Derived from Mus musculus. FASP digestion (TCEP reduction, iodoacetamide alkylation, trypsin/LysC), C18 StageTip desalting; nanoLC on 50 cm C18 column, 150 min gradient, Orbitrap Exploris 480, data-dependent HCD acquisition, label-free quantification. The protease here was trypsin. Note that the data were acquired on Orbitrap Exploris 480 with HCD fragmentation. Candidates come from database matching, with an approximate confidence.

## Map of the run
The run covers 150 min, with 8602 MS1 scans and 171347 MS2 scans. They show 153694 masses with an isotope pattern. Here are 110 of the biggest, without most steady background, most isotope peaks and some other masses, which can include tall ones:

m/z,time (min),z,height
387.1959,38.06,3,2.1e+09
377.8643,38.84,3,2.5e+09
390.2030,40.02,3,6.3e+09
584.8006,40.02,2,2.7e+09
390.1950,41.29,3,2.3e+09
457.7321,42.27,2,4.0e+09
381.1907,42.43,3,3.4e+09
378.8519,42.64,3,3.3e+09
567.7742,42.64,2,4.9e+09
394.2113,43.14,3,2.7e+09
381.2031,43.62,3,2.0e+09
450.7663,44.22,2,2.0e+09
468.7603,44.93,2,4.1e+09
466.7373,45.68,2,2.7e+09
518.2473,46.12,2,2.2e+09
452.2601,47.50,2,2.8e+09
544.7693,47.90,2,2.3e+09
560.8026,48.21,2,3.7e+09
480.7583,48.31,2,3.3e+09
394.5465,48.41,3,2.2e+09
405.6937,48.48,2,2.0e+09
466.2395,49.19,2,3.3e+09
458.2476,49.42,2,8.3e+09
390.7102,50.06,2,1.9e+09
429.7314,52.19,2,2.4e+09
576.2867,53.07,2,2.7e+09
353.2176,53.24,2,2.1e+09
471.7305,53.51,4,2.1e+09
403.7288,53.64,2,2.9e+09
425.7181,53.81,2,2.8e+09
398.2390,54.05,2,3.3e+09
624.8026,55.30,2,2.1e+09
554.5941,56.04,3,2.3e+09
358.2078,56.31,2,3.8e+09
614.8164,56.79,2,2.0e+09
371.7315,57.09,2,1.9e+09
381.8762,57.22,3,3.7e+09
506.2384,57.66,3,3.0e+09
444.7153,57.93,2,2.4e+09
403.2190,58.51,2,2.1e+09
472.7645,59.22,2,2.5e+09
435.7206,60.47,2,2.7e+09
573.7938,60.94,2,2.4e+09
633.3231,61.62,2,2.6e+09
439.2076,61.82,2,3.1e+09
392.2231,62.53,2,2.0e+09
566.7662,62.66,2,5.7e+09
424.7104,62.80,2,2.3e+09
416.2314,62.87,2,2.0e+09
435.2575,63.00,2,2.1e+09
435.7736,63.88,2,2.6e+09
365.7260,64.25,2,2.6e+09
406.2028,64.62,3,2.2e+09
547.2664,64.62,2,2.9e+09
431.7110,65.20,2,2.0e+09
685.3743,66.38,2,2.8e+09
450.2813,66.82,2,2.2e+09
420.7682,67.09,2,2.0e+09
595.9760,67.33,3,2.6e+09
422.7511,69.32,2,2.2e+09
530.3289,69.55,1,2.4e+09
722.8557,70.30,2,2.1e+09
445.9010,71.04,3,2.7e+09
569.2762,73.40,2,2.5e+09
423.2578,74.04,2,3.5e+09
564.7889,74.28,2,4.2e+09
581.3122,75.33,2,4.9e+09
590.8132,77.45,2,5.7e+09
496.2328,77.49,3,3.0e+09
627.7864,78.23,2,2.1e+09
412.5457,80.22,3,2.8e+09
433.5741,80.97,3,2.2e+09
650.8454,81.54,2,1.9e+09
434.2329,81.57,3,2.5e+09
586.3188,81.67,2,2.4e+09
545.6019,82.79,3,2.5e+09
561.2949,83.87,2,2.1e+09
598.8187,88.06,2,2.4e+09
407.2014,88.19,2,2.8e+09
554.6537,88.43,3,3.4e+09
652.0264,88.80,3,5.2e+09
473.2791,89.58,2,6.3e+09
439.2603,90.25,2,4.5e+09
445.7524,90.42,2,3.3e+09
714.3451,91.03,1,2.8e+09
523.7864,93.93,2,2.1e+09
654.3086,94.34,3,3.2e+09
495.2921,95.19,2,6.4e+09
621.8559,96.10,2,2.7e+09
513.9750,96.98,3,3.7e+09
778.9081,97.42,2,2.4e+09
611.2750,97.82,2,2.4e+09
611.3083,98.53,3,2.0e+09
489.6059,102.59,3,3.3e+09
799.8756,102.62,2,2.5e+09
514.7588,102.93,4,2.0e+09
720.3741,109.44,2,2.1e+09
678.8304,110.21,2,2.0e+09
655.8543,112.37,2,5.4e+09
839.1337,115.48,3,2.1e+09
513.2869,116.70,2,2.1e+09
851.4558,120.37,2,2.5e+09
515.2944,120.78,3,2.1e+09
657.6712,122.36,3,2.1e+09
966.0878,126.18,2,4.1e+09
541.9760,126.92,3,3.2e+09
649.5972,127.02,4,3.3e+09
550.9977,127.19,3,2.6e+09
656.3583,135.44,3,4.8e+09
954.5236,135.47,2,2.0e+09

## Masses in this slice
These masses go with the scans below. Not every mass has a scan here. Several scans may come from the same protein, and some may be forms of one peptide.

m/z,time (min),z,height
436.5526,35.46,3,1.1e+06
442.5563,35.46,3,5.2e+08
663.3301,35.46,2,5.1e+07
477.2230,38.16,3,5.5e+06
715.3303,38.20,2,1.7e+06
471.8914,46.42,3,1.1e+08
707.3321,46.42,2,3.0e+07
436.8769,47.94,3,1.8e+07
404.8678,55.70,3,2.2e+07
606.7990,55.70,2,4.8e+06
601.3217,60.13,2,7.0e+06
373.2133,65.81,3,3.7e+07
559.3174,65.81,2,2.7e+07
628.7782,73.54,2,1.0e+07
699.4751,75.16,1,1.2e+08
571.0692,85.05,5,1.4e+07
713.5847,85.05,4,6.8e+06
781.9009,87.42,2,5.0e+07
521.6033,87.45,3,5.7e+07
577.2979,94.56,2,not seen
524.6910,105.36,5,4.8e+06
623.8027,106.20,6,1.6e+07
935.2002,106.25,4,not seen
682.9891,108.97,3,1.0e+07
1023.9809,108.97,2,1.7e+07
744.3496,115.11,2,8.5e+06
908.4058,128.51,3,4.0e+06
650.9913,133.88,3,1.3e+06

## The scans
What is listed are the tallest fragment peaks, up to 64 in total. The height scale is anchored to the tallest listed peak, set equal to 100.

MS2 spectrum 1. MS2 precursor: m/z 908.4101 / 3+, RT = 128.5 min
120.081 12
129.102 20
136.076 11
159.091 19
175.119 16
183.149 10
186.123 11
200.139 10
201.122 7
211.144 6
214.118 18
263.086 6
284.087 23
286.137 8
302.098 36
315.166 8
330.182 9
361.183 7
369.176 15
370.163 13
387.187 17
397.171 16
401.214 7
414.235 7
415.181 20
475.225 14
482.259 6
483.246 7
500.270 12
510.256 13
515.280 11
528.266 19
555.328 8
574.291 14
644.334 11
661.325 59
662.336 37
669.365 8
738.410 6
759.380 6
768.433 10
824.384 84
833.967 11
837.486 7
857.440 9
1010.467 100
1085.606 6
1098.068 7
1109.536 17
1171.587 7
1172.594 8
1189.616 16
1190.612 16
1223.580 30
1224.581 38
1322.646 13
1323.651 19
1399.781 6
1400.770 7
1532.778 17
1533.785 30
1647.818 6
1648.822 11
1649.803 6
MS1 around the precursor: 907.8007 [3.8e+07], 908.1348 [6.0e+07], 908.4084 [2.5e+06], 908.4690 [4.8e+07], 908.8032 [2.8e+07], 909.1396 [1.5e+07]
Candidate sequences: {"MMMMMSDPAEYSLC[+57.0215]YIVNPVSPR selected as M+1": "55%"}
From: Zinc finger CCCH-type antiviral protein 1 (Zc3hav1, Q3UPF5), if the peptide is right
Ion assignments: y1 = 175.119 | y5 = 555.328 | y6 = 669.365 | y7 = 768.433 | b2 = 263.086 | imm Y = 136.076

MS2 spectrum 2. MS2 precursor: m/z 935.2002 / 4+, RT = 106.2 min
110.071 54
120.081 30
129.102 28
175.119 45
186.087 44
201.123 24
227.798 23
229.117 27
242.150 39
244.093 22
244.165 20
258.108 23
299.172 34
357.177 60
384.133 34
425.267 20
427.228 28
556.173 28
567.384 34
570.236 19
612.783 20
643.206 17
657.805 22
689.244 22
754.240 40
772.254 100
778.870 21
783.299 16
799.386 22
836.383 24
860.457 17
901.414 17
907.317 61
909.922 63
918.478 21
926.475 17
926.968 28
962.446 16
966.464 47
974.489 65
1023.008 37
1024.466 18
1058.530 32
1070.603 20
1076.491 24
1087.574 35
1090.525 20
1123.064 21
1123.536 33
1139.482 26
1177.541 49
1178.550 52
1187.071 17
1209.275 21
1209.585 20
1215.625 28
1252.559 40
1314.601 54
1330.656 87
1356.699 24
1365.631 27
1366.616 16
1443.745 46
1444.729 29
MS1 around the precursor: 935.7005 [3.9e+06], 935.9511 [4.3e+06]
Candidate sequences: {"IDQLEC[+57.0215]DHQLIQEALIFDNKHTNYNMEHIR": "99%"}
From: Alpha-actinin-1 (Actn1, Q7TPR4)
Ion assignments: y1 = 175.119 | y3 = 425.267 | y6 = 799.386 | y7 = 962.446 | y8 = 1076.491 | y9 = 1177.541 | y10 = 1314.601 | y10²⁺ = 657.805 | y12²⁺ = 778.870 | y13²⁺ = 836.383 | y14²⁺ = 909.922 | y15²⁺ = 966.464 | y16²⁺ = 1023.008 | y17²⁺ = 1058.530 | y19²⁺ = 1187.071 | b2 = 229.117 | b3 = 357.177 | b9 = 1139.482 | b9²⁺ = 570.236 | b10 = 1252.559 | b11 = 1365.631 | y14-NH3²⁺ = 901.414 | y19-NH3²⁺ = 1178.550 | a2 = 201.123 | int(QL) = 242.150 | int(DQ) = 244.093 | int(QE) = 258.108 | imm H = 110.071 | imm F = 120.081

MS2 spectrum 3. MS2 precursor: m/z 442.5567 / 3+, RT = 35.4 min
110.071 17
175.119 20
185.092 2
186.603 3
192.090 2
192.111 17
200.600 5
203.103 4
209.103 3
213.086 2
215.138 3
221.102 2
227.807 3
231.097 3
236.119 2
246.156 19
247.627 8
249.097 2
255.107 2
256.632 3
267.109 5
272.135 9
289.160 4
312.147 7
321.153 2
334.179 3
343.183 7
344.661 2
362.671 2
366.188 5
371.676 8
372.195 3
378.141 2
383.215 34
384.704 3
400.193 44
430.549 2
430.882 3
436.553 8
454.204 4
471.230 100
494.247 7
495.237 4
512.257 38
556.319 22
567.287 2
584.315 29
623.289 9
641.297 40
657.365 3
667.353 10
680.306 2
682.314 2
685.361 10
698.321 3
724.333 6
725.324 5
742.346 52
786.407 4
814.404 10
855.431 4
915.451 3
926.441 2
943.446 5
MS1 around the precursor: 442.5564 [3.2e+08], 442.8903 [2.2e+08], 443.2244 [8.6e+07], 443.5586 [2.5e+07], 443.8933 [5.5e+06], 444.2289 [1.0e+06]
Candidate sequences: {"RDQALTEEHAR": "99%"}
From: Alpha-actinin-1 (Actn1, Q7TPR4)
Ion assignments: y1 = 175.119 | y2 = 246.156 | y3 = 383.215 | y3²⁺ = 192.111 | y4 = 512.257 | y4²⁺ = 256.632 | y5 = 641.297 | y5²⁺ = 321.153 | y6 = 742.346 | y6²⁺ = 371.676 | y7 = 855.431 | b2 = 272.135 | b3 = 400.193 | b3²⁺ = 200.600 | b4 = 471.230 | b4²⁺ = 236.119 | b5 = 584.315 | b6 = 685.361 | b6²⁺ = 343.183 | b7 = 814.404 | b8 = 943.446 | y3-NH3 = 366.188 | y4-H2O = 494.247 | y4-H2O²⁺ = 247.627 | y5-H2O = 623.289 | y5-H2O²⁺ = 312.147 | y6-H2O = 724.333 | y6-NH3 = 725.324 | y6-H2O²⁺ = 362.671 | b2-NH3 = 255.107 | b3-NH3²⁺ = 192.090 | b4-NH3 = 454.204 | b5-NH3 = 567.287 | b6-H2O = 667.353 | b6-H2O²⁺ = 334.179 | a3 = 372.195 | a5 = 556.319 | a6 = 657.365 | a7 = 786.407 | a8 = 915.451 | p-H2O³⁺ = 436.553 | int(TE-CO) = 203.103 | int(HA) = 209.103 | int(TE-H2O) = 213.086 | int(LT) = 215.138 | int(TE) = 231.097 | int(EH-H2O) = 249.097 | int(EH) = 267.109 | imm H = 110.071

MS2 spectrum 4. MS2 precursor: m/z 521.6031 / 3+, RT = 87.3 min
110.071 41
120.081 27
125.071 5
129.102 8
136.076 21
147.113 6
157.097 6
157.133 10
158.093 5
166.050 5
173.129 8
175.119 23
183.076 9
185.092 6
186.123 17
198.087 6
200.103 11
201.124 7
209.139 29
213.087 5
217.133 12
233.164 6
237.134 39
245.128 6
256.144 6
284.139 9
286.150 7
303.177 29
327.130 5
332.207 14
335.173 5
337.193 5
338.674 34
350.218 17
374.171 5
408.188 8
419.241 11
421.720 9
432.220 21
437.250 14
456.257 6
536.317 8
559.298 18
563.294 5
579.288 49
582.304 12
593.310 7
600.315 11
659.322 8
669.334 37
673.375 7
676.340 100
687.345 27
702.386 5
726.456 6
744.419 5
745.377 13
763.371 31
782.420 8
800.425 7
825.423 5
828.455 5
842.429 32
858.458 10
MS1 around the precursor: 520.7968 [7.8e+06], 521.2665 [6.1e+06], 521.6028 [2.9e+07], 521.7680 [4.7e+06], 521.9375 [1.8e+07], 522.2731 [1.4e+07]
Candidate sequences: {"HVISYSLSPFEQR": "99%"}
From: Cytochrome b-c1 complex subunit 8 (Uqcrq, Q9CQ69)
Ion assignments: y1 = 175.119 | y2 = 303.177 | y3 = 432.220 | y4 = 579.288 | y5 = 676.340 | y5²⁺ = 338.674 | y6 = 763.371 | b2 = 237.134 | b3 = 350.218 | b4 = 437.250 | b5 = 600.315 | b6 = 687.345 | b7 = 800.425 | y1-NH3 = 158.093 | y2-NH3 = 286.150 | b3-H2O = 332.207 | b4-H2O = 419.241 | b5-H2O = 582.304 | b6-H2O = 669.334 | b6-H2O²⁺ = 335.173 | b7-H2O = 782.420 | a2 = 209.139 | int(SP-CO) = 157.097 | int(IS-CO) = 173.129 | int(SP) = 185.092 | int(IS) = 201.124 | int(PF-CO) = 217.133 | int(PF) = 245.128 | int(PFE) = 374.171 | imm H = 110.071 | imm F = 120.081 | imm Y = 136.076

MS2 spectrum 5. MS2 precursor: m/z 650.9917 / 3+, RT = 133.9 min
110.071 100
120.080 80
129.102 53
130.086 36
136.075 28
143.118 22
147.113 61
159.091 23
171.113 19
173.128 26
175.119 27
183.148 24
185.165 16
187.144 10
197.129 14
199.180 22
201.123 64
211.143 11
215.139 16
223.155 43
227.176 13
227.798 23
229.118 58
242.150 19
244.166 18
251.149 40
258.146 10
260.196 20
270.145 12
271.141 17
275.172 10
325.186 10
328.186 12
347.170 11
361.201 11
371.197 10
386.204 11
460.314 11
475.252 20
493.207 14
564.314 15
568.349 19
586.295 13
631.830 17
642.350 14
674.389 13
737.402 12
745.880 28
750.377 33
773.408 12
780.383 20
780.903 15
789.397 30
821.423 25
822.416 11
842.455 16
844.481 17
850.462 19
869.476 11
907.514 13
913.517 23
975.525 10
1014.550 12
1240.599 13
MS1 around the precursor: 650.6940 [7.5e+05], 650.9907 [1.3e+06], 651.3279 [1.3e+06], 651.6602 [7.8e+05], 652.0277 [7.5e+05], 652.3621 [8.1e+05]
Candidate sequences: {"VNGIWALMNMAFQAEQK": "90%"}
From: Armadillo repeat-containing protein 8 (Armc8, Q9DBR3)
Ion assignments: y1 = 147.113 | y2 = 275.172 | y4 = 475.252 | y6 = 750.377 | y7 = 821.423 | b3 = 271.141 | y1-H2O = 129.102 | y1-NH3 = 130.086 | y2-NH3 = 258.146 | y3-H2O = 386.204 | b7-NH3 = 737.402 | int(AFQ) = 347.170 | imm F = 120.080 | imm W = 159.091

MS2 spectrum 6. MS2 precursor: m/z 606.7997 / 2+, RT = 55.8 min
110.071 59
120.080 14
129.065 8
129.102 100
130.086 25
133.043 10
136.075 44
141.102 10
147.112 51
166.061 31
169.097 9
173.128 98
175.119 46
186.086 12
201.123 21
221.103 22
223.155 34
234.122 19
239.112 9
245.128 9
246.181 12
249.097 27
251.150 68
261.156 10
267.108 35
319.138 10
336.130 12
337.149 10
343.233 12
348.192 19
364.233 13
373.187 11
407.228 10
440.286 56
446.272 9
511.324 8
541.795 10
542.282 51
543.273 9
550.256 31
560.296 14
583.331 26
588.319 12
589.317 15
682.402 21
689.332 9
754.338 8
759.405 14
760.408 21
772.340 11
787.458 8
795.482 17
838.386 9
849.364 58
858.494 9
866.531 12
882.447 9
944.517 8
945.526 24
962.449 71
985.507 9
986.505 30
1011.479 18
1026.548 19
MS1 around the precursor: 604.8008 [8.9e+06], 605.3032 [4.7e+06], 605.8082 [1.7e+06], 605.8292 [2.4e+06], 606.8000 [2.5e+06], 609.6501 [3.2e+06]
Candidate sequences: {"LHIC[+57.0215]EHFTR": "99%"}
From: Zinc finger CCCH-type antiviral protein 1 (Zc3hav1, Q3UPF5)
Ion assignments: y1 = 175.119 | y4 = 560.296 | y5 = 689.332 | y6 = 849.364 | y7 = 962.449 | y8²⁺ = 550.256 | b2 = 251.150 | b3 = 364.233 | y4-H2O = 542.282 | a2 = 223.155 | imm H = 110.071 | imm F = 120.080 | imm C(cam) = 133.043

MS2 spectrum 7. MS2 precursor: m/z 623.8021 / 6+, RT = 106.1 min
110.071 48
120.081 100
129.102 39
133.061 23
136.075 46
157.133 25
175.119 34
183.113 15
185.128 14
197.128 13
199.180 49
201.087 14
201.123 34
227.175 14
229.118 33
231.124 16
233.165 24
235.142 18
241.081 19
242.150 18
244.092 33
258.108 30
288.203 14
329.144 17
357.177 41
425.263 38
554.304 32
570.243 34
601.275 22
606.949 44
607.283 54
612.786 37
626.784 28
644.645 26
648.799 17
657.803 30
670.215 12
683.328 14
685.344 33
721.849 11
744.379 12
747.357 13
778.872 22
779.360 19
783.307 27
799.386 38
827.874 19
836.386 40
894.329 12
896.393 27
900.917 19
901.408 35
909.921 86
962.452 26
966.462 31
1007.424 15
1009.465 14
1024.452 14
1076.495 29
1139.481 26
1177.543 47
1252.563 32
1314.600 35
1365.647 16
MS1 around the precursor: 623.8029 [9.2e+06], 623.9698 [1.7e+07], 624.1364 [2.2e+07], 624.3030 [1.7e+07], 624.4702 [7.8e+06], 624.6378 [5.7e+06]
Same neutral mass as scan 2, at another charge and at about the same time. The peaks in common include scan 2's y8, y9, y10, y10²⁺, y12²⁺, y13²⁺, y14²⁺ and y15²⁺.
Candidate sequences: {"IDQLEC[+57.0215]DHQLIQEALIFDNKHTNYNMEHIR": "99%"}
From: Alpha-actinin-1 (Actn1, Q7TPR4)
Ion assignments: y1 = 175.119 | y2 = 288.203 | y3 = 425.263 | y4 = 554.304 | y5 = 685.344 | y6 = 799.386 | y7 = 962.452 | y8 = 1076.495 | y9 = 1177.543 | y10 = 1314.600 | y10²⁺ = 657.803 | y11²⁺ = 721.849 | y12²⁺ = 778.872 | y13²⁺ = 836.386 | y14²⁺ = 909.921 | y14³⁺ = 606.949 | y15²⁺ = 966.462 | y15³⁺ = 644.645 | b2 = 229.118 | b3 = 357.177 | b9 = 1139.481 | b9²⁺ = 570.243 | b10 = 1252.563 | b10²⁺ = 626.784 | b11 = 1365.647 | b11²⁺ = 683.328 | b12²⁺ = 747.357 | y10-H2O²⁺ = 648.799 | y13-NH3²⁺ = 827.874 | y14-H2O²⁺ = 900.917 | y14-NH3²⁺ = 901.408 | a2 = 201.123 | int(AL-CO) = 157.133 | int(AL) = 185.128 | int(LI-CO) = 199.180 | int(EA) = 201.087 | int(LI) = 227.175 | int(QL) = 242.150 | int(DQ) = 244.092 | int(QE) = 258.108 | int(QEA) = 329.144 | imm H = 110.071 | imm F = 120.081 | imm Y = 136.075 | y14³⁺ M+1 = 607.283

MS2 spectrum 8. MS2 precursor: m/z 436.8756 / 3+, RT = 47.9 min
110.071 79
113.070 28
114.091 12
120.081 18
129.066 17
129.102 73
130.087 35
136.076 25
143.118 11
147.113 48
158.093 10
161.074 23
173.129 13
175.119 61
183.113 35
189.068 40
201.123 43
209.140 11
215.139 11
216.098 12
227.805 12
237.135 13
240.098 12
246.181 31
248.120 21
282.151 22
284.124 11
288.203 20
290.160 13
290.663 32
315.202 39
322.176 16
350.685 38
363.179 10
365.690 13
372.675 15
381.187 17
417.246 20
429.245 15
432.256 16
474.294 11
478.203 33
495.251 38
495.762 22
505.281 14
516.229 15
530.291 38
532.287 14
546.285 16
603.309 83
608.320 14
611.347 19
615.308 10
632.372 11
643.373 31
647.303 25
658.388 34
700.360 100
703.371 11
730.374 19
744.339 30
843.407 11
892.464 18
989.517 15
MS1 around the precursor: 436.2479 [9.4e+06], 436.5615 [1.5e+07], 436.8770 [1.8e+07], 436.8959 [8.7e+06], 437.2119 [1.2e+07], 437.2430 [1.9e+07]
Candidate sequences: {"MGMPSGHHVEVK": "99%"}
From: Zinc finger CCCH-type antiviral protein 1 (Zc3hav1, Q3UPF5)
Ion assignments: y1 = 147.113 | y2 = 246.181 | y4 = 474.294 | y5 = 611.347 | y8 = 892.464 | y9 = 989.517 | b2 = 189.068 | y1-H2O = 129.102 | y1-NH3 = 130.087 | a2 = 161.074 | imm H = 110.071

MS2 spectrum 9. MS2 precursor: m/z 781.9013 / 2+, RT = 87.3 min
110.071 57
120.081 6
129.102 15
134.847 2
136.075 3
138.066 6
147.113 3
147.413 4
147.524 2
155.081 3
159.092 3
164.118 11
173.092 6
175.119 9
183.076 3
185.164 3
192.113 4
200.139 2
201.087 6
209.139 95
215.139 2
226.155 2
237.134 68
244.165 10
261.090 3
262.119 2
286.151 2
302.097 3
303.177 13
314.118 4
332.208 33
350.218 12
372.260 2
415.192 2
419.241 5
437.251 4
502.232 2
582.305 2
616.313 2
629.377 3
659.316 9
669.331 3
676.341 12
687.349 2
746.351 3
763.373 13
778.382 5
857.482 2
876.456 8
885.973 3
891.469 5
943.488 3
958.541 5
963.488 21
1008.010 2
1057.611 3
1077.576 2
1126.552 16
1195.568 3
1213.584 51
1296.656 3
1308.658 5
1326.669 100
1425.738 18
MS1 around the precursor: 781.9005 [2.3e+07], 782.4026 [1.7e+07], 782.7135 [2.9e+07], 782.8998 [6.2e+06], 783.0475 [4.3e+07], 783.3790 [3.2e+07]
The same neutral mass as scan 4, at another charge and at about the same time. Recurring here: that scan's b2, b3, b4, b6, y1, y2, y5 and y6.
Candidate sequences: {"HVISYSLSPFEQR": "99%"}
From: Cytochrome b-c1 complex subunit 8 (Uqcrq, Q9CQ69)
Ion assignments: y1 = 175.119 | y2 = 303.177 | y5 = 676.341 | y6 = 763.373 | y7 = 876.456 | y8 = 963.488 | y9 = 1126.552 | y10 = 1213.584 | y11 = 1326.669 | y12 = 1425.738 | b2 = 237.134 | b3 = 350.218 | b4 = 437.251 | b6 = 687.349 | y2-NH3 = 286.151 | y3-NH3 = 415.192 | y5-NH3 = 659.316 | y6-NH3 = 746.351 | y10-H2O = 1195.568 | y11-H2O = 1308.658 | b3-H2O = 332.208 | b4-H2O = 419.241 | b5-H2O = 582.305 | b6-H2O = 669.331 | a2 = 209.139 | int(PFEQ) = 502.232 | imm H = 110.071 | imm F = 120.081 | imm Y = 136.075
Likely interfering peptide: EAMEDGEIDGNKVTLDWAKPK [z=3] - y1 = 147.113 | b2 = 201.087 | y2 = 244.165 | y3 = 372.260 | y5 = 629.377 | y7 = 857.482 | y8 = 958.541

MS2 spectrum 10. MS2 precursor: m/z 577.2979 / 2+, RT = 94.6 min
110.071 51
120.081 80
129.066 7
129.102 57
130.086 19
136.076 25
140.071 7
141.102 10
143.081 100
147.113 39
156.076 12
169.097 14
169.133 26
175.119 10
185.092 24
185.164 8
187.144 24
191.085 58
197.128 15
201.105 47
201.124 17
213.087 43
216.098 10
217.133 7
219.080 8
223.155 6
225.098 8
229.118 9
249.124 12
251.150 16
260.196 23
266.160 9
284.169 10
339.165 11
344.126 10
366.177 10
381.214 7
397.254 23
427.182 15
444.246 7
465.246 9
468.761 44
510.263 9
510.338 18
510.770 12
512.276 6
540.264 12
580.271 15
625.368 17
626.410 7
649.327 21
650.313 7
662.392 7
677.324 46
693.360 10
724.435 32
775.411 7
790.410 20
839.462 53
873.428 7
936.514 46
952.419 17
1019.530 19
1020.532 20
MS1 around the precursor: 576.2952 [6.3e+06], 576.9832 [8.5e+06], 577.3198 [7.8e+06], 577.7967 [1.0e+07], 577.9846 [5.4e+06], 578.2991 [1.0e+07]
Candidate sequences: {"TNEFMTAVLK": "75%"}
From: Ubiquitin-like-conjugating enzyme ATG10 (Atg10, Q8R1P4), if the peptide is right
Ion assignments: y1 = 147.113 | y2 = 260.196 | y6 = 662.392 | b2 = 216.098 | y1-H2O = 129.102 | y1-NH3 = 130.086 | imm F = 120.081

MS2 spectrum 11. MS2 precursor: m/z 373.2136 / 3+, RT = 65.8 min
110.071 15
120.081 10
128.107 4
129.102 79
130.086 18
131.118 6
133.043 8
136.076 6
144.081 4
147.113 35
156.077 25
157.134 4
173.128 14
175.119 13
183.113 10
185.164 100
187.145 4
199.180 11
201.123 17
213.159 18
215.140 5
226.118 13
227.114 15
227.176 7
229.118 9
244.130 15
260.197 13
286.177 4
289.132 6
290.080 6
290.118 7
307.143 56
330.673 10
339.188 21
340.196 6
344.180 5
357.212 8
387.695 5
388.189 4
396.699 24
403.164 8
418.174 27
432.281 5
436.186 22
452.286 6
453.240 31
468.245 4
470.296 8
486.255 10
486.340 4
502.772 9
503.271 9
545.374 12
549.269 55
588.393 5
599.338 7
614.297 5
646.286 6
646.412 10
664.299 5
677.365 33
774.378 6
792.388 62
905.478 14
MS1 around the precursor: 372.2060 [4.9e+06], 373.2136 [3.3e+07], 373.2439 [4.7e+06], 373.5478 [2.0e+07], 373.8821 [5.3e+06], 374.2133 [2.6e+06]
Candidate sequences: {"IVLDKLEC[+57.0215]K": "99%"}
From: GTP cyclohydrolase 1 feedback regulatory protein (Gchfr, P99025)
Ion assignments: y1 = 147.113 | y2 = 307.143 | y3 = 436.186 | y4 = 549.269 | y5 = 677.365 | y5²⁺ = 339.188 | y6 = 792.388 | y6²⁺ = 396.699 | y7 = 905.478 | y7²⁺ = 453.240 | y8²⁺ = 502.772 | b2 = 213.159 | y1-H2O = 129.102 | y1-NH3 = 130.086 | y2-H2O = 289.132 | y2-NH3 = 290.118 | y3-H2O = 418.174 | y5-NH3²⁺ = 330.673 | y6-H2O = 774.378 | y6-H2O²⁺ = 387.695 | y6-NH3²⁺ = 388.189 | a2 = 185.164 | int(LD-CO) = 201.123 | int(LD) = 229.118 | int(DK) = 244.130 | int(EC[+57.0215]) = 290.080 | int(LDK) = 357.212 | int(LEC[+57.0215]) = 403.164 | int(LDKL) = 470.296 | int(DKLE) = 486.255 | imm C(cam) = 133.043 | y8²⁺ M+1 = 503.271

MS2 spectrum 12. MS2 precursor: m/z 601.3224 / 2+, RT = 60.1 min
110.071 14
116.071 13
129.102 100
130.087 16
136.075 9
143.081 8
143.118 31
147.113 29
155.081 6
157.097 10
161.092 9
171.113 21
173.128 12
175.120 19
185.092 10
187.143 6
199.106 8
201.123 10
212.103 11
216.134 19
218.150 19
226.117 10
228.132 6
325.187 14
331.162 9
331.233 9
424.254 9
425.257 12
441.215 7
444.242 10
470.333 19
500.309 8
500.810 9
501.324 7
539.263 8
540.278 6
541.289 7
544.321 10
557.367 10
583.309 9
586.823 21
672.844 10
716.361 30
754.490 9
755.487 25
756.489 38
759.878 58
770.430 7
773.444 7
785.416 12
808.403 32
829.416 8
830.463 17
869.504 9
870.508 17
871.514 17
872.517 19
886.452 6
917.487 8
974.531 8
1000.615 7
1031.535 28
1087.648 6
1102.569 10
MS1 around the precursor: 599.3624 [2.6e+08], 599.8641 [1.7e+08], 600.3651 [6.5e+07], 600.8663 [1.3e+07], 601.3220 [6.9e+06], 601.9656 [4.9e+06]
Candidate sequences: {"VAGGSGSESPLLK": "99%"}
From: Phosphatidylserine synthase 2 (Ptdss2, Q9Z1X2)
Ion assignments: y1 = 147.113 | y4 = 470.333 | y5 = 557.367 | y7 = 773.444 | y8 = 830.463 | y9 = 917.487 | y10 = 974.531 | y11 = 1031.535 | y12 = 1102.569 | b2 = 171.113 | b3 = 228.132 | y1-H2O = 129.102 | y1-NH3 = 130.087 | a2 = 143.118

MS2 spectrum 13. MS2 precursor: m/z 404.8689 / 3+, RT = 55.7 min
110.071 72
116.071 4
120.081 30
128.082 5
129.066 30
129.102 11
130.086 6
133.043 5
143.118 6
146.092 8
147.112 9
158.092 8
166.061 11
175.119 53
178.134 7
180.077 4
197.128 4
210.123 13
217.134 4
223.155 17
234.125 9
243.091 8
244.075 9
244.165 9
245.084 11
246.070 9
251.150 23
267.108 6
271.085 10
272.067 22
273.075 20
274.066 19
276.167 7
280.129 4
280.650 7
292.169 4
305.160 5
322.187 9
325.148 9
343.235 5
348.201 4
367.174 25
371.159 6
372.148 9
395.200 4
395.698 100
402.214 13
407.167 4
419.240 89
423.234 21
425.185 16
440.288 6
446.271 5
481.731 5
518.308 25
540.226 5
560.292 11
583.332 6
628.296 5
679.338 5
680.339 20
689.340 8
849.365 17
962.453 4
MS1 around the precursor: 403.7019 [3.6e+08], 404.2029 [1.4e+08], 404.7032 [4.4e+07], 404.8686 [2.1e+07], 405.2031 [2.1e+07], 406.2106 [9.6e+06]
Same neutral mass as scan 6, in a different charge state and at about the same time. Recurring here: scan 6's b2, y1, y4, y5, y6 and y7.
Candidate sequences: {"LHIC[+57.0215]EHFTR": "99%"}
From: Zinc finger CCCH-type antiviral protein 1 (Zc3hav1, Q3UPF5)
Ion assignments: y1 = 175.119 | y2 = 276.167 | y3 = 423.234 | y4 = 560.292 | y4²⁺ = 280.650 | y5 = 689.340 | y6 = 849.365 | y6²⁺ = 425.185 | y7 = 962.453 | y7²⁺ = 481.731 | y8³⁺ = 367.174 | b2 = 251.150 | y1-NH3 = 158.092 | a2 = 223.155 | int(HIC[+57.0215]E) = 540.226 | imm H = 110.071 | imm F = 120.081 | imm C(cam) = 133.043

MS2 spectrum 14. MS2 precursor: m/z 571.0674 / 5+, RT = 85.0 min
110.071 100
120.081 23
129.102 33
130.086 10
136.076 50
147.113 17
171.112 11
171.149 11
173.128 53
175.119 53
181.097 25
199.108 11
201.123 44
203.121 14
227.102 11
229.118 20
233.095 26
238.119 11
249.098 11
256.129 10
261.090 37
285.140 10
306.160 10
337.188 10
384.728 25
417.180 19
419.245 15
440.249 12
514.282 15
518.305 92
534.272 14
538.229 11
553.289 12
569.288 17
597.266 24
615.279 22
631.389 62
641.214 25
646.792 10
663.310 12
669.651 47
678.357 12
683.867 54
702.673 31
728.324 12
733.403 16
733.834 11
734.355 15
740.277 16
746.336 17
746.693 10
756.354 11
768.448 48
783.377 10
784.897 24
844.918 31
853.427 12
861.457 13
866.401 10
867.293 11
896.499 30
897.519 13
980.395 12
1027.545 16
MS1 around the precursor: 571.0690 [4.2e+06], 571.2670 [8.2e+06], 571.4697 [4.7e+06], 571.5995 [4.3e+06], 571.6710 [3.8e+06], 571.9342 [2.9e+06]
Candidate sequences: {"MEVGPTMVGDEHSDPELMQHLGASKR": "99%"}
From: GTP cyclohydrolase 1 feedback regulatory protein (Gchfr, P99025)
Ion assignments: y1 = 175.119 | y5 = 518.305 | y6 = 631.389 | y7 = 768.448 | y7²⁺ = 384.728 | y8 = 896.499 | y9 = 1027.545 | y9²⁺ = 514.282 | y12²⁺ = 683.867 | y14²⁺ = 784.897 | y15²⁺ = 853.427 | y15³⁺ = 569.288 | y18³⁺ = 669.651 | y19³⁺ = 702.673 | b2 = 261.090 | b4 = 417.180 | b6 = 615.279 | y15-NH3²⁺ = 844.918 | b6-H2O = 597.266 | a2 = 233.095 | int(LG) = 171.112 | int(PT-H2O) = 181.097 | int(PT) = 199.108 | int(EV-CO) = 201.123 | int(PE) = 227.102 | int(EV) = 229.118 | int(GPT-H2O) = 238.119 | int(GPT) = 256.129 | imm H = 110.071

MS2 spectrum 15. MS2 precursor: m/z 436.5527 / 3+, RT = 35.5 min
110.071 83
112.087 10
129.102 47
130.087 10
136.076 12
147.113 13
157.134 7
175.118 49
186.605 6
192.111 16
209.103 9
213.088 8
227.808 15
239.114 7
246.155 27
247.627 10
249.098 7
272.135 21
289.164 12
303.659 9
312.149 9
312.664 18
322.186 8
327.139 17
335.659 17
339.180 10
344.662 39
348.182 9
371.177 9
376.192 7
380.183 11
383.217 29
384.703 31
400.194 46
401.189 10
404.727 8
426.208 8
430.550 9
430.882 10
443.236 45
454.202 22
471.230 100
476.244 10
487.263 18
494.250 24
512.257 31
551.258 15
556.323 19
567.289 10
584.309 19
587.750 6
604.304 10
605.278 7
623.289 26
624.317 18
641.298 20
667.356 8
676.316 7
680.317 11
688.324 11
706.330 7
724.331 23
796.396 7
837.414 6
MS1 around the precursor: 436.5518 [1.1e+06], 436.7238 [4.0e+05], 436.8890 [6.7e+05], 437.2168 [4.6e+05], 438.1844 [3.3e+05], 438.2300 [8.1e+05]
Candidate sequences: none found

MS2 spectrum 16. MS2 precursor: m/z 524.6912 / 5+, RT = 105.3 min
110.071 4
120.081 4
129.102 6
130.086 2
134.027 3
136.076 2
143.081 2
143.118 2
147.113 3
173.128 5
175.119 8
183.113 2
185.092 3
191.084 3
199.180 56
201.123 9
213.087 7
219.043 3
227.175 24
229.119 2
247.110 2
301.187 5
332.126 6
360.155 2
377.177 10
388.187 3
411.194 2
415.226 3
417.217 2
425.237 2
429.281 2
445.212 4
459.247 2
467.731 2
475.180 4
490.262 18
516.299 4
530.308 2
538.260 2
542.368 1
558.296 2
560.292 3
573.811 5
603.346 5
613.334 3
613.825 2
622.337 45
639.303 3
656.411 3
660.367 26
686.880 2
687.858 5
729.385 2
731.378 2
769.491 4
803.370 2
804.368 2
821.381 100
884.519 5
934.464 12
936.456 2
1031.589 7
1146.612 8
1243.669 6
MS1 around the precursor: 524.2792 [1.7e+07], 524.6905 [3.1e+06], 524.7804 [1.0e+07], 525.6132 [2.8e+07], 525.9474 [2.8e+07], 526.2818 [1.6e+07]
Candidate sequences: {"VEGIVHPTTAEIDLKEEIGKALEK": "60%"}
From: Core histone macro-H2A.2 (Macroh2a2, Q8CCK0), if the peptide is right
Ion assignments: y1 = 147.113 | y12²⁺ = 686.880 | b2 = 229.119 | y1-H2O = 129.102 | y1-NH3 = 130.086 | b14-H2O²⁺ = 729.385 | a2 = 201.123 | imm H = 110.071
Likely interfering peptide: ISMPDFDLNLKGPK [z=3] - y3 = 301.187 | y4 = 429.281 | y5 = 542.368 | y6 = 656.411 | y7 = 769.491 | y8 = 884.519 | y9 = 1031.589 | y10 = 1146.612 | y11 = 1243.669

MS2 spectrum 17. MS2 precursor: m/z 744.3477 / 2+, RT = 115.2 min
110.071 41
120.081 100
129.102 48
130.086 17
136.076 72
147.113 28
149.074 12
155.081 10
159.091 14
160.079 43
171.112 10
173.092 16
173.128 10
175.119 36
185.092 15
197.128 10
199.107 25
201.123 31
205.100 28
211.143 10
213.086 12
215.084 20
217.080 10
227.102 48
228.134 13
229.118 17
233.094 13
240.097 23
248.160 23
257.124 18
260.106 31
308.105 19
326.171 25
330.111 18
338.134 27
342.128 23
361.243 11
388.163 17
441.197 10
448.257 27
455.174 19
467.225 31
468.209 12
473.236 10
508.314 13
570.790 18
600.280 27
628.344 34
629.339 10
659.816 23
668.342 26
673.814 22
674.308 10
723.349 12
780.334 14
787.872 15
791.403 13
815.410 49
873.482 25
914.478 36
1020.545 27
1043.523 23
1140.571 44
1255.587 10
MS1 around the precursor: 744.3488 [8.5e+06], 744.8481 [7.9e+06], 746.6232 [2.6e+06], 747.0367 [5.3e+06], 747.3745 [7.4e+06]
Candidate sequences: {"MTDPEVFC[+57.0215]FITK": "99%"}
From: Zinc finger CCCH-type antiviral protein 1 (Zc3hav1, Q3UPF5)
Ion assignments: y1 = 147.113 | y2 = 248.160 | y3 = 361.243 | y4 = 508.314 | y5 = 668.342 | y6 = 815.410 | y7 = 914.478 | y8 = 1043.523 | y9 = 1140.571 | y9²⁺ = 570.790 | b2 = 233.094 | y1-H2O = 129.102 | y1-NH3 = 130.086 | b2-H2O = 215.084 | b3-H2O = 330.111 | a2 = 205.100 | int(PEV) = 326.171 | int(DPE) = 342.128 | int(DPEV) = 441.197 | int(FC[+57.0215]F) = 455.174 | int(PEVF) = 473.236 | int(PEVFC[+57.0215]F) = 780.334 | imm F = 120.081

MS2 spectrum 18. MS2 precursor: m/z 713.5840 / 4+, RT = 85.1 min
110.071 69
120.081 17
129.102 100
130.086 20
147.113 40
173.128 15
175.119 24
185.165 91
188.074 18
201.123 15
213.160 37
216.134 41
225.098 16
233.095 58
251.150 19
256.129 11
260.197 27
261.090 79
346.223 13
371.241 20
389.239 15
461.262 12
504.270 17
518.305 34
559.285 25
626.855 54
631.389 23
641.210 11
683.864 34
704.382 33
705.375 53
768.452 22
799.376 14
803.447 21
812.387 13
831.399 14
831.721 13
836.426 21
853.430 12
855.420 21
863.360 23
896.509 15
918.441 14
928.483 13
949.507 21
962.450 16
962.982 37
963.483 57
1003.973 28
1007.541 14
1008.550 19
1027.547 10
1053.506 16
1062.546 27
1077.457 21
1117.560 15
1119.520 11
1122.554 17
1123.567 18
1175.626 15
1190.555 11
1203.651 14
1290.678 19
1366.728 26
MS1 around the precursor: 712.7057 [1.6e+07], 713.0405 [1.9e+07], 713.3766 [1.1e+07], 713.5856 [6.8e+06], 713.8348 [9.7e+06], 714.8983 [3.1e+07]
The same neutral mass as scan 14, at another charge and at about the same time. The peaks in common include that scan's y1, y5, y6, y7, y8, y9, y12²⁺ and y15²⁺.
Candidate sequences: {"MEVGPTMVGDEHSDPELMQHLGASKR": "99%"}
From: GTP cyclohydrolase 1 feedback regulatory protein (Gchfr, P99025)
Ion assignments: y1 = 175.119 | y5 = 518.305 | y6 = 631.389 | y7 = 768.452 | y8 = 896.509 | y9 = 1027.547 | y12 = 1366.728 | y12²⁺ = 683.864 | y15²⁺ = 853.430 | y18²⁺ = 1003.973 | y19²⁺ = 1053.506 | y22³⁺ = 812.387 | y23³⁺ = 831.399 | b2 = 261.090 | a2 = 233.095 | int(GPT) = 256.129 | imm H = 110.071

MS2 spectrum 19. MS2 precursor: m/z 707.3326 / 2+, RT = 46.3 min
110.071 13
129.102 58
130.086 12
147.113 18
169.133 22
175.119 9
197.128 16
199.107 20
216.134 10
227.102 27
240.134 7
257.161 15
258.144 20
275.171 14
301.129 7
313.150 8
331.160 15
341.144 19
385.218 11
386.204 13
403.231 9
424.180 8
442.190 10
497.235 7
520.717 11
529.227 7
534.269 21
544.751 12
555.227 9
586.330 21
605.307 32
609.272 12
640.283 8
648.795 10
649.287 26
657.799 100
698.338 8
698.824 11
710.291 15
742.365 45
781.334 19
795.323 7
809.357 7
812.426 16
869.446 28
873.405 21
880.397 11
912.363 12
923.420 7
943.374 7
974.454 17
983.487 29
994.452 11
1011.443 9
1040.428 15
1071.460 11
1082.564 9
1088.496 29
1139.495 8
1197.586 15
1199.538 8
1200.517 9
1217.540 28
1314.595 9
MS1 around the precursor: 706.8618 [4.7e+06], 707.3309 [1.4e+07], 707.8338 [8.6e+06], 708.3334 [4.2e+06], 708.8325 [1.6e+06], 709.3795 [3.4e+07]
Candidate sequences: {"VPENTMHAMQQK": "99%"}
From: Alpha-actinin-1 (Actn1, Q7TPR4)
Ion assignments: y1 = 147.113 | y2 = 275.171 | y3 = 403.231 | y4 = 534.269 | y5 = 605.307 | y6 = 742.365 | y7 = 873.405 | y8 = 974.454 | y9 = 1088.496 | y9²⁺ = 544.751 | y10 = 1217.540 | y10²⁺ = 609.272 | y11 = 1314.595 | y11²⁺ = 657.799 | b2 = 197.128 | b7 = 809.357 | b8 = 880.397 | b9 = 1011.443 | b10 = 1139.495 | y1-H2O = 129.102 | y1-NH3 = 130.086 | y2-H2O = 257.161 | y2-NH3 = 258.144 | y3-H2O = 385.218 | y3-NH3 = 386.204 | y9-NH3 = 1071.460 | y10-H2O = 1199.538 | y10-NH3 = 1200.517 | y11-H2O²⁺ = 648.795 | y11-NH3²⁺ = 649.287 | a2 = 169.133 | p-NH3²⁺ = 698.824 | int(PE-CO) = 199.107 | int(PE) = 227.102 | int(PEN) = 341.144 | int(PENT) = 442.190 | int(PENTMH) = 710.291 | imm H = 110.071

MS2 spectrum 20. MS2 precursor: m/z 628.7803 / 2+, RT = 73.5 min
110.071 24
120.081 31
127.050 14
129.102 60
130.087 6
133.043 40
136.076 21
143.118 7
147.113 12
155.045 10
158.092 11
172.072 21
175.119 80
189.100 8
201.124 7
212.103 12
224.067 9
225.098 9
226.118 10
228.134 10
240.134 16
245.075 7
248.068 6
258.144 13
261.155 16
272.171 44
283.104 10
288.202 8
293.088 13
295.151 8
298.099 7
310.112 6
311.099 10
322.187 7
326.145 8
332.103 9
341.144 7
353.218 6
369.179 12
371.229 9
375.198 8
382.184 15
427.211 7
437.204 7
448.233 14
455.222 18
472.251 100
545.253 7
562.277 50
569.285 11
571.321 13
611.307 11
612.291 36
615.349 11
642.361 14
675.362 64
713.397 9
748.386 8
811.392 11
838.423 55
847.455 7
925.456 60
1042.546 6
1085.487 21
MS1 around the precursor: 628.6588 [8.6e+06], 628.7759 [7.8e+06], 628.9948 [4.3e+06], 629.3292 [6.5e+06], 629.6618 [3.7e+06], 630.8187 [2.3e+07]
Candidate sequences: {"GNC[+57.0215]SYLNC[+57.0215]LR": "99%"}
From: Zinc finger CCCH-type antiviral protein 1 (Zc3hav1, Q3UPF5)
Ion assignments: y1 = 175.119 | y2 = 288.202 | y3 = 448.233 | y4 = 562.277 | y5 = 675.362 | y6 = 838.423 | y7 = 925.456 | y8 = 1085.487 | b2 = 172.072 | b3 = 332.103 | y1-NH3 = 158.092 | y4-NH3 = 545.253 | b2-NH3 = 155.045 | imm C(cam) = 133.043 | imm Y = 136.076

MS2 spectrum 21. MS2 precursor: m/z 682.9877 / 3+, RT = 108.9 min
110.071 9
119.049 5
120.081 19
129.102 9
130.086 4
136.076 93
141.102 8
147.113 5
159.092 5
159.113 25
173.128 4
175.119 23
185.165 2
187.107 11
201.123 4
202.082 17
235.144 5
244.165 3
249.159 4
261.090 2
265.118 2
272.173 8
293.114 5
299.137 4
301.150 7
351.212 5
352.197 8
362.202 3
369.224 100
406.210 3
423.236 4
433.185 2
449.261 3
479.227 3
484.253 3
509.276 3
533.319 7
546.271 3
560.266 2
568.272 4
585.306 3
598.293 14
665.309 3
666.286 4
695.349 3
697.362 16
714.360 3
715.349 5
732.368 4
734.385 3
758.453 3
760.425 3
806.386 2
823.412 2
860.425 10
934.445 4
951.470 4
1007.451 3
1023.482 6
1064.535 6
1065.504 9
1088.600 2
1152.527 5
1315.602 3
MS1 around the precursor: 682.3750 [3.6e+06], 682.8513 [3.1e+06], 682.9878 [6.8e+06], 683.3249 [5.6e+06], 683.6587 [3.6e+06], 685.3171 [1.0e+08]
Candidate sequences: {"SVLGNNFYEYYVNDPPR": "99%"}
From: GTP cyclohydrolase 1 feedback regulatory protein (Gchfr, P99025)
Ion assignments: y1 = 175.119 | y2 = 272.173 | y3 = 369.224 | y4 = 484.253 | y5 = 598.293 | y6 = 697.362 | y7 = 860.425 | y8 = 1023.482 | y9 = 1152.527 | y10 = 1315.602 | b2 = 187.107 | b6 = 585.306 | b7 = 732.368 | y3-H2O = 351.212 | y3-NH3 = 352.197 | b6-NH3 = 568.272 | b7-H2O = 714.360 | b7-NH3 = 715.349 | b9-NH3 = 1007.451 | a2 = 159.113 | int(YE-CO) = 265.118 | int(YE) = 293.114 | int(GNNF) = 433.185 | imm F = 120.081 | imm Y = 136.076

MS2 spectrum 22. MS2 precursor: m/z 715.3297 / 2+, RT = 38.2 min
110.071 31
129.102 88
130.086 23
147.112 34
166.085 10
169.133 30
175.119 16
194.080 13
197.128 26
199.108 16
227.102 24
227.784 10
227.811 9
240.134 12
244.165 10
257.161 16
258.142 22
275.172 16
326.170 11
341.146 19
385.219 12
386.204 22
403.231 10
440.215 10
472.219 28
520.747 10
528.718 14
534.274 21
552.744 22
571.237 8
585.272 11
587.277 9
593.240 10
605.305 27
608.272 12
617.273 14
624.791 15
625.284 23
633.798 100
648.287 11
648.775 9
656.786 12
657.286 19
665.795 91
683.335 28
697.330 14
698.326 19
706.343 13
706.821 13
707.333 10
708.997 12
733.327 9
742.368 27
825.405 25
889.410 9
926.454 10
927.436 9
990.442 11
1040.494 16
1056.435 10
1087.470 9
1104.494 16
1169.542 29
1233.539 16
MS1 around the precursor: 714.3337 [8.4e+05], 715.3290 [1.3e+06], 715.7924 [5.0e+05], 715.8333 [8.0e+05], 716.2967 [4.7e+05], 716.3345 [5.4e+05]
Against scan 19, the neutral mass is about 15.99 Da heavier. Recurring here: scan 19's b2, y1, y2, y3, y4, y5 and y6. Shifted by that mass, divided by the ion's charge: scan 19's y7 to 889.410, y8 to 990.442, y9 to 1104.494, y9²⁺ to 552.744, y10 to 1233.539.
Candidate sequences: {"VPENTM[+15.9949]HAMQQK": "99%"}
From: Alpha-actinin-1 (Actn1, Q7TPR4)
Ion assignments: y1 = 147.112 | y2 = 275.172 | y3 = 403.231 | y4 = 534.274 | y5 = 605.305 | y6 = 742.368 | y7 = 889.410 | y8 = 990.442 | y9 = 1104.494 | y9²⁺ = 552.744 | y10 = 1233.539 | y10²⁺ = 617.273 | y11²⁺ = 665.795 | b2 = 197.128 | b3 = 326.170 | b4 = 440.215 | y1-H2O = 129.102 | y1-NH3 = 130.086 | y2-H2O = 257.161 | y2-NH3 = 258.142 | y3-H2O = 385.219 | y3-NH3 = 386.204 | y7-CH4SO = 825.405 | y8-CH4SO = 926.454 | y9-CH4SO = 1040.494 | y9-NH3 = 1087.470 | y10-CH4SO = 1169.542 | y10-CH4SO²⁺ = 585.272 | y10-H2O²⁺ = 608.272 | y11-CH4SO²⁺ = 633.798 | y11-H2O²⁺ = 656.786 | y11-NH3²⁺ = 657.286 | a2 = 169.133 | p-CH4SO²⁺ = 683.335 | p-NH3²⁺ = 706.821 | int(PE-CO) = 199.108 | int(PE) = 227.102 | int(PEN) = 341.146 | imm H = 110.071

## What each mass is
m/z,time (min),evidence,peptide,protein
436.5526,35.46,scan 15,no label,-
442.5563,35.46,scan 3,RDQALTEEHAR,Actn1
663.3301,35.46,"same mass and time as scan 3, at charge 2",RDQALTEEHAR,Actn1
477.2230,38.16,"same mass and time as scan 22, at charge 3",VPENTM[+15.9949]HAMQQK,Actn1
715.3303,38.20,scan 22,VPENTM[+15.9949]HAMQQK,Actn1
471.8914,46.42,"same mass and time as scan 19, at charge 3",VPENTMHAMQQK,Actn1
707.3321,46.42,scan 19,VPENTMHAMQQK,Actn1
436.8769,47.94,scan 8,MGMPSGHHVEVK,Zc3hav1
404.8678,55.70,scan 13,LHIC[+57.0215]EHFTR,Zc3hav1
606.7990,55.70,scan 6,LHIC[+57.0215]EHFTR,Zc3hav1
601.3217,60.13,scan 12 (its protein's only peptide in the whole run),VAGGSGSESPLLK,Ptdss2 (rests on one peptide)
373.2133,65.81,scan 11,IVLDKLEC[+57.0215]K,Gchfr
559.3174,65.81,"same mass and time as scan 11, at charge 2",IVLDKLEC[+57.0215]K,Gchfr
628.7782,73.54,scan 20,GNC[+57.0215]SYLNC[+57.0215]LR,Zc3hav1
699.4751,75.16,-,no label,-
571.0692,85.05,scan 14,MEVGPTMVGDEHSDPELMQHLGASKR,Gchfr
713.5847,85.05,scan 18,MEVGPTMVGDEHSDPELMQHLGASKR,Gchfr
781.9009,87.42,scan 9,HVISYSLSPFEQR,Uqcrq
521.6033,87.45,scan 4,HVISYSLSPFEQR,Uqcrq
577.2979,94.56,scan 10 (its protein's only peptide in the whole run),TNEFMTAVLK (uncertain),"Atg10, if the peptide is right (rests on one peptide)"
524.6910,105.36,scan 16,VEGIVHPTTAEIDLKEEIGKALEK (uncertain),"Macroh2a2, if the peptide is right"
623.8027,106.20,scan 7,IDQLEC[+57.0215]DHQLIQEALIFDNKHTNYNMEHIR,Actn1
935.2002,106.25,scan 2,IDQLEC[+57.0215]DHQLIQEALIFDNKHTNYNMEHIR,Actn1
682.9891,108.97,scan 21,SVLGNNFYEYYVNDPPR,Gchfr
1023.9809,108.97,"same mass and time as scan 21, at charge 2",SVLGNNFYEYYVNDPPR,Gchfr
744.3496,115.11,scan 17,MTDPEVFC[+57.0215]FITK,Zc3hav1
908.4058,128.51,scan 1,MMMMMSDPAEYSLC[+57.0215]YIVNPVSPR selected as M+1 (uncertain),"Zc3hav1, if the peptide is right"
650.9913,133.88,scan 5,VNGIWALMNMAFQAEQK,Armc8

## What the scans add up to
- Scans 2, 3, 7, 19 and 22: 3 peptides of Alpha-actinin-1 (Actn1, Q7TPR4). These scans cover residues 301-312, 614-624 and 685-714 of its 892 residues.
- Scans 6, 8, 13, 17 and 20: 4 peptides of Zinc finger CCCH-type antiviral protein 1 (Zc3hav1, Q3UPF5). These scans cover residues 1-12, 171-189 and 369-380 of its 946 residues. Scan 1 may belong here too.
- Scans 11, 14, 18 and 21: 3 peptides of GTP cyclohydrolase 1 feedback regulatory protein (Gchfr, P99025). These scans cover residues 12-63 of its 84 residues.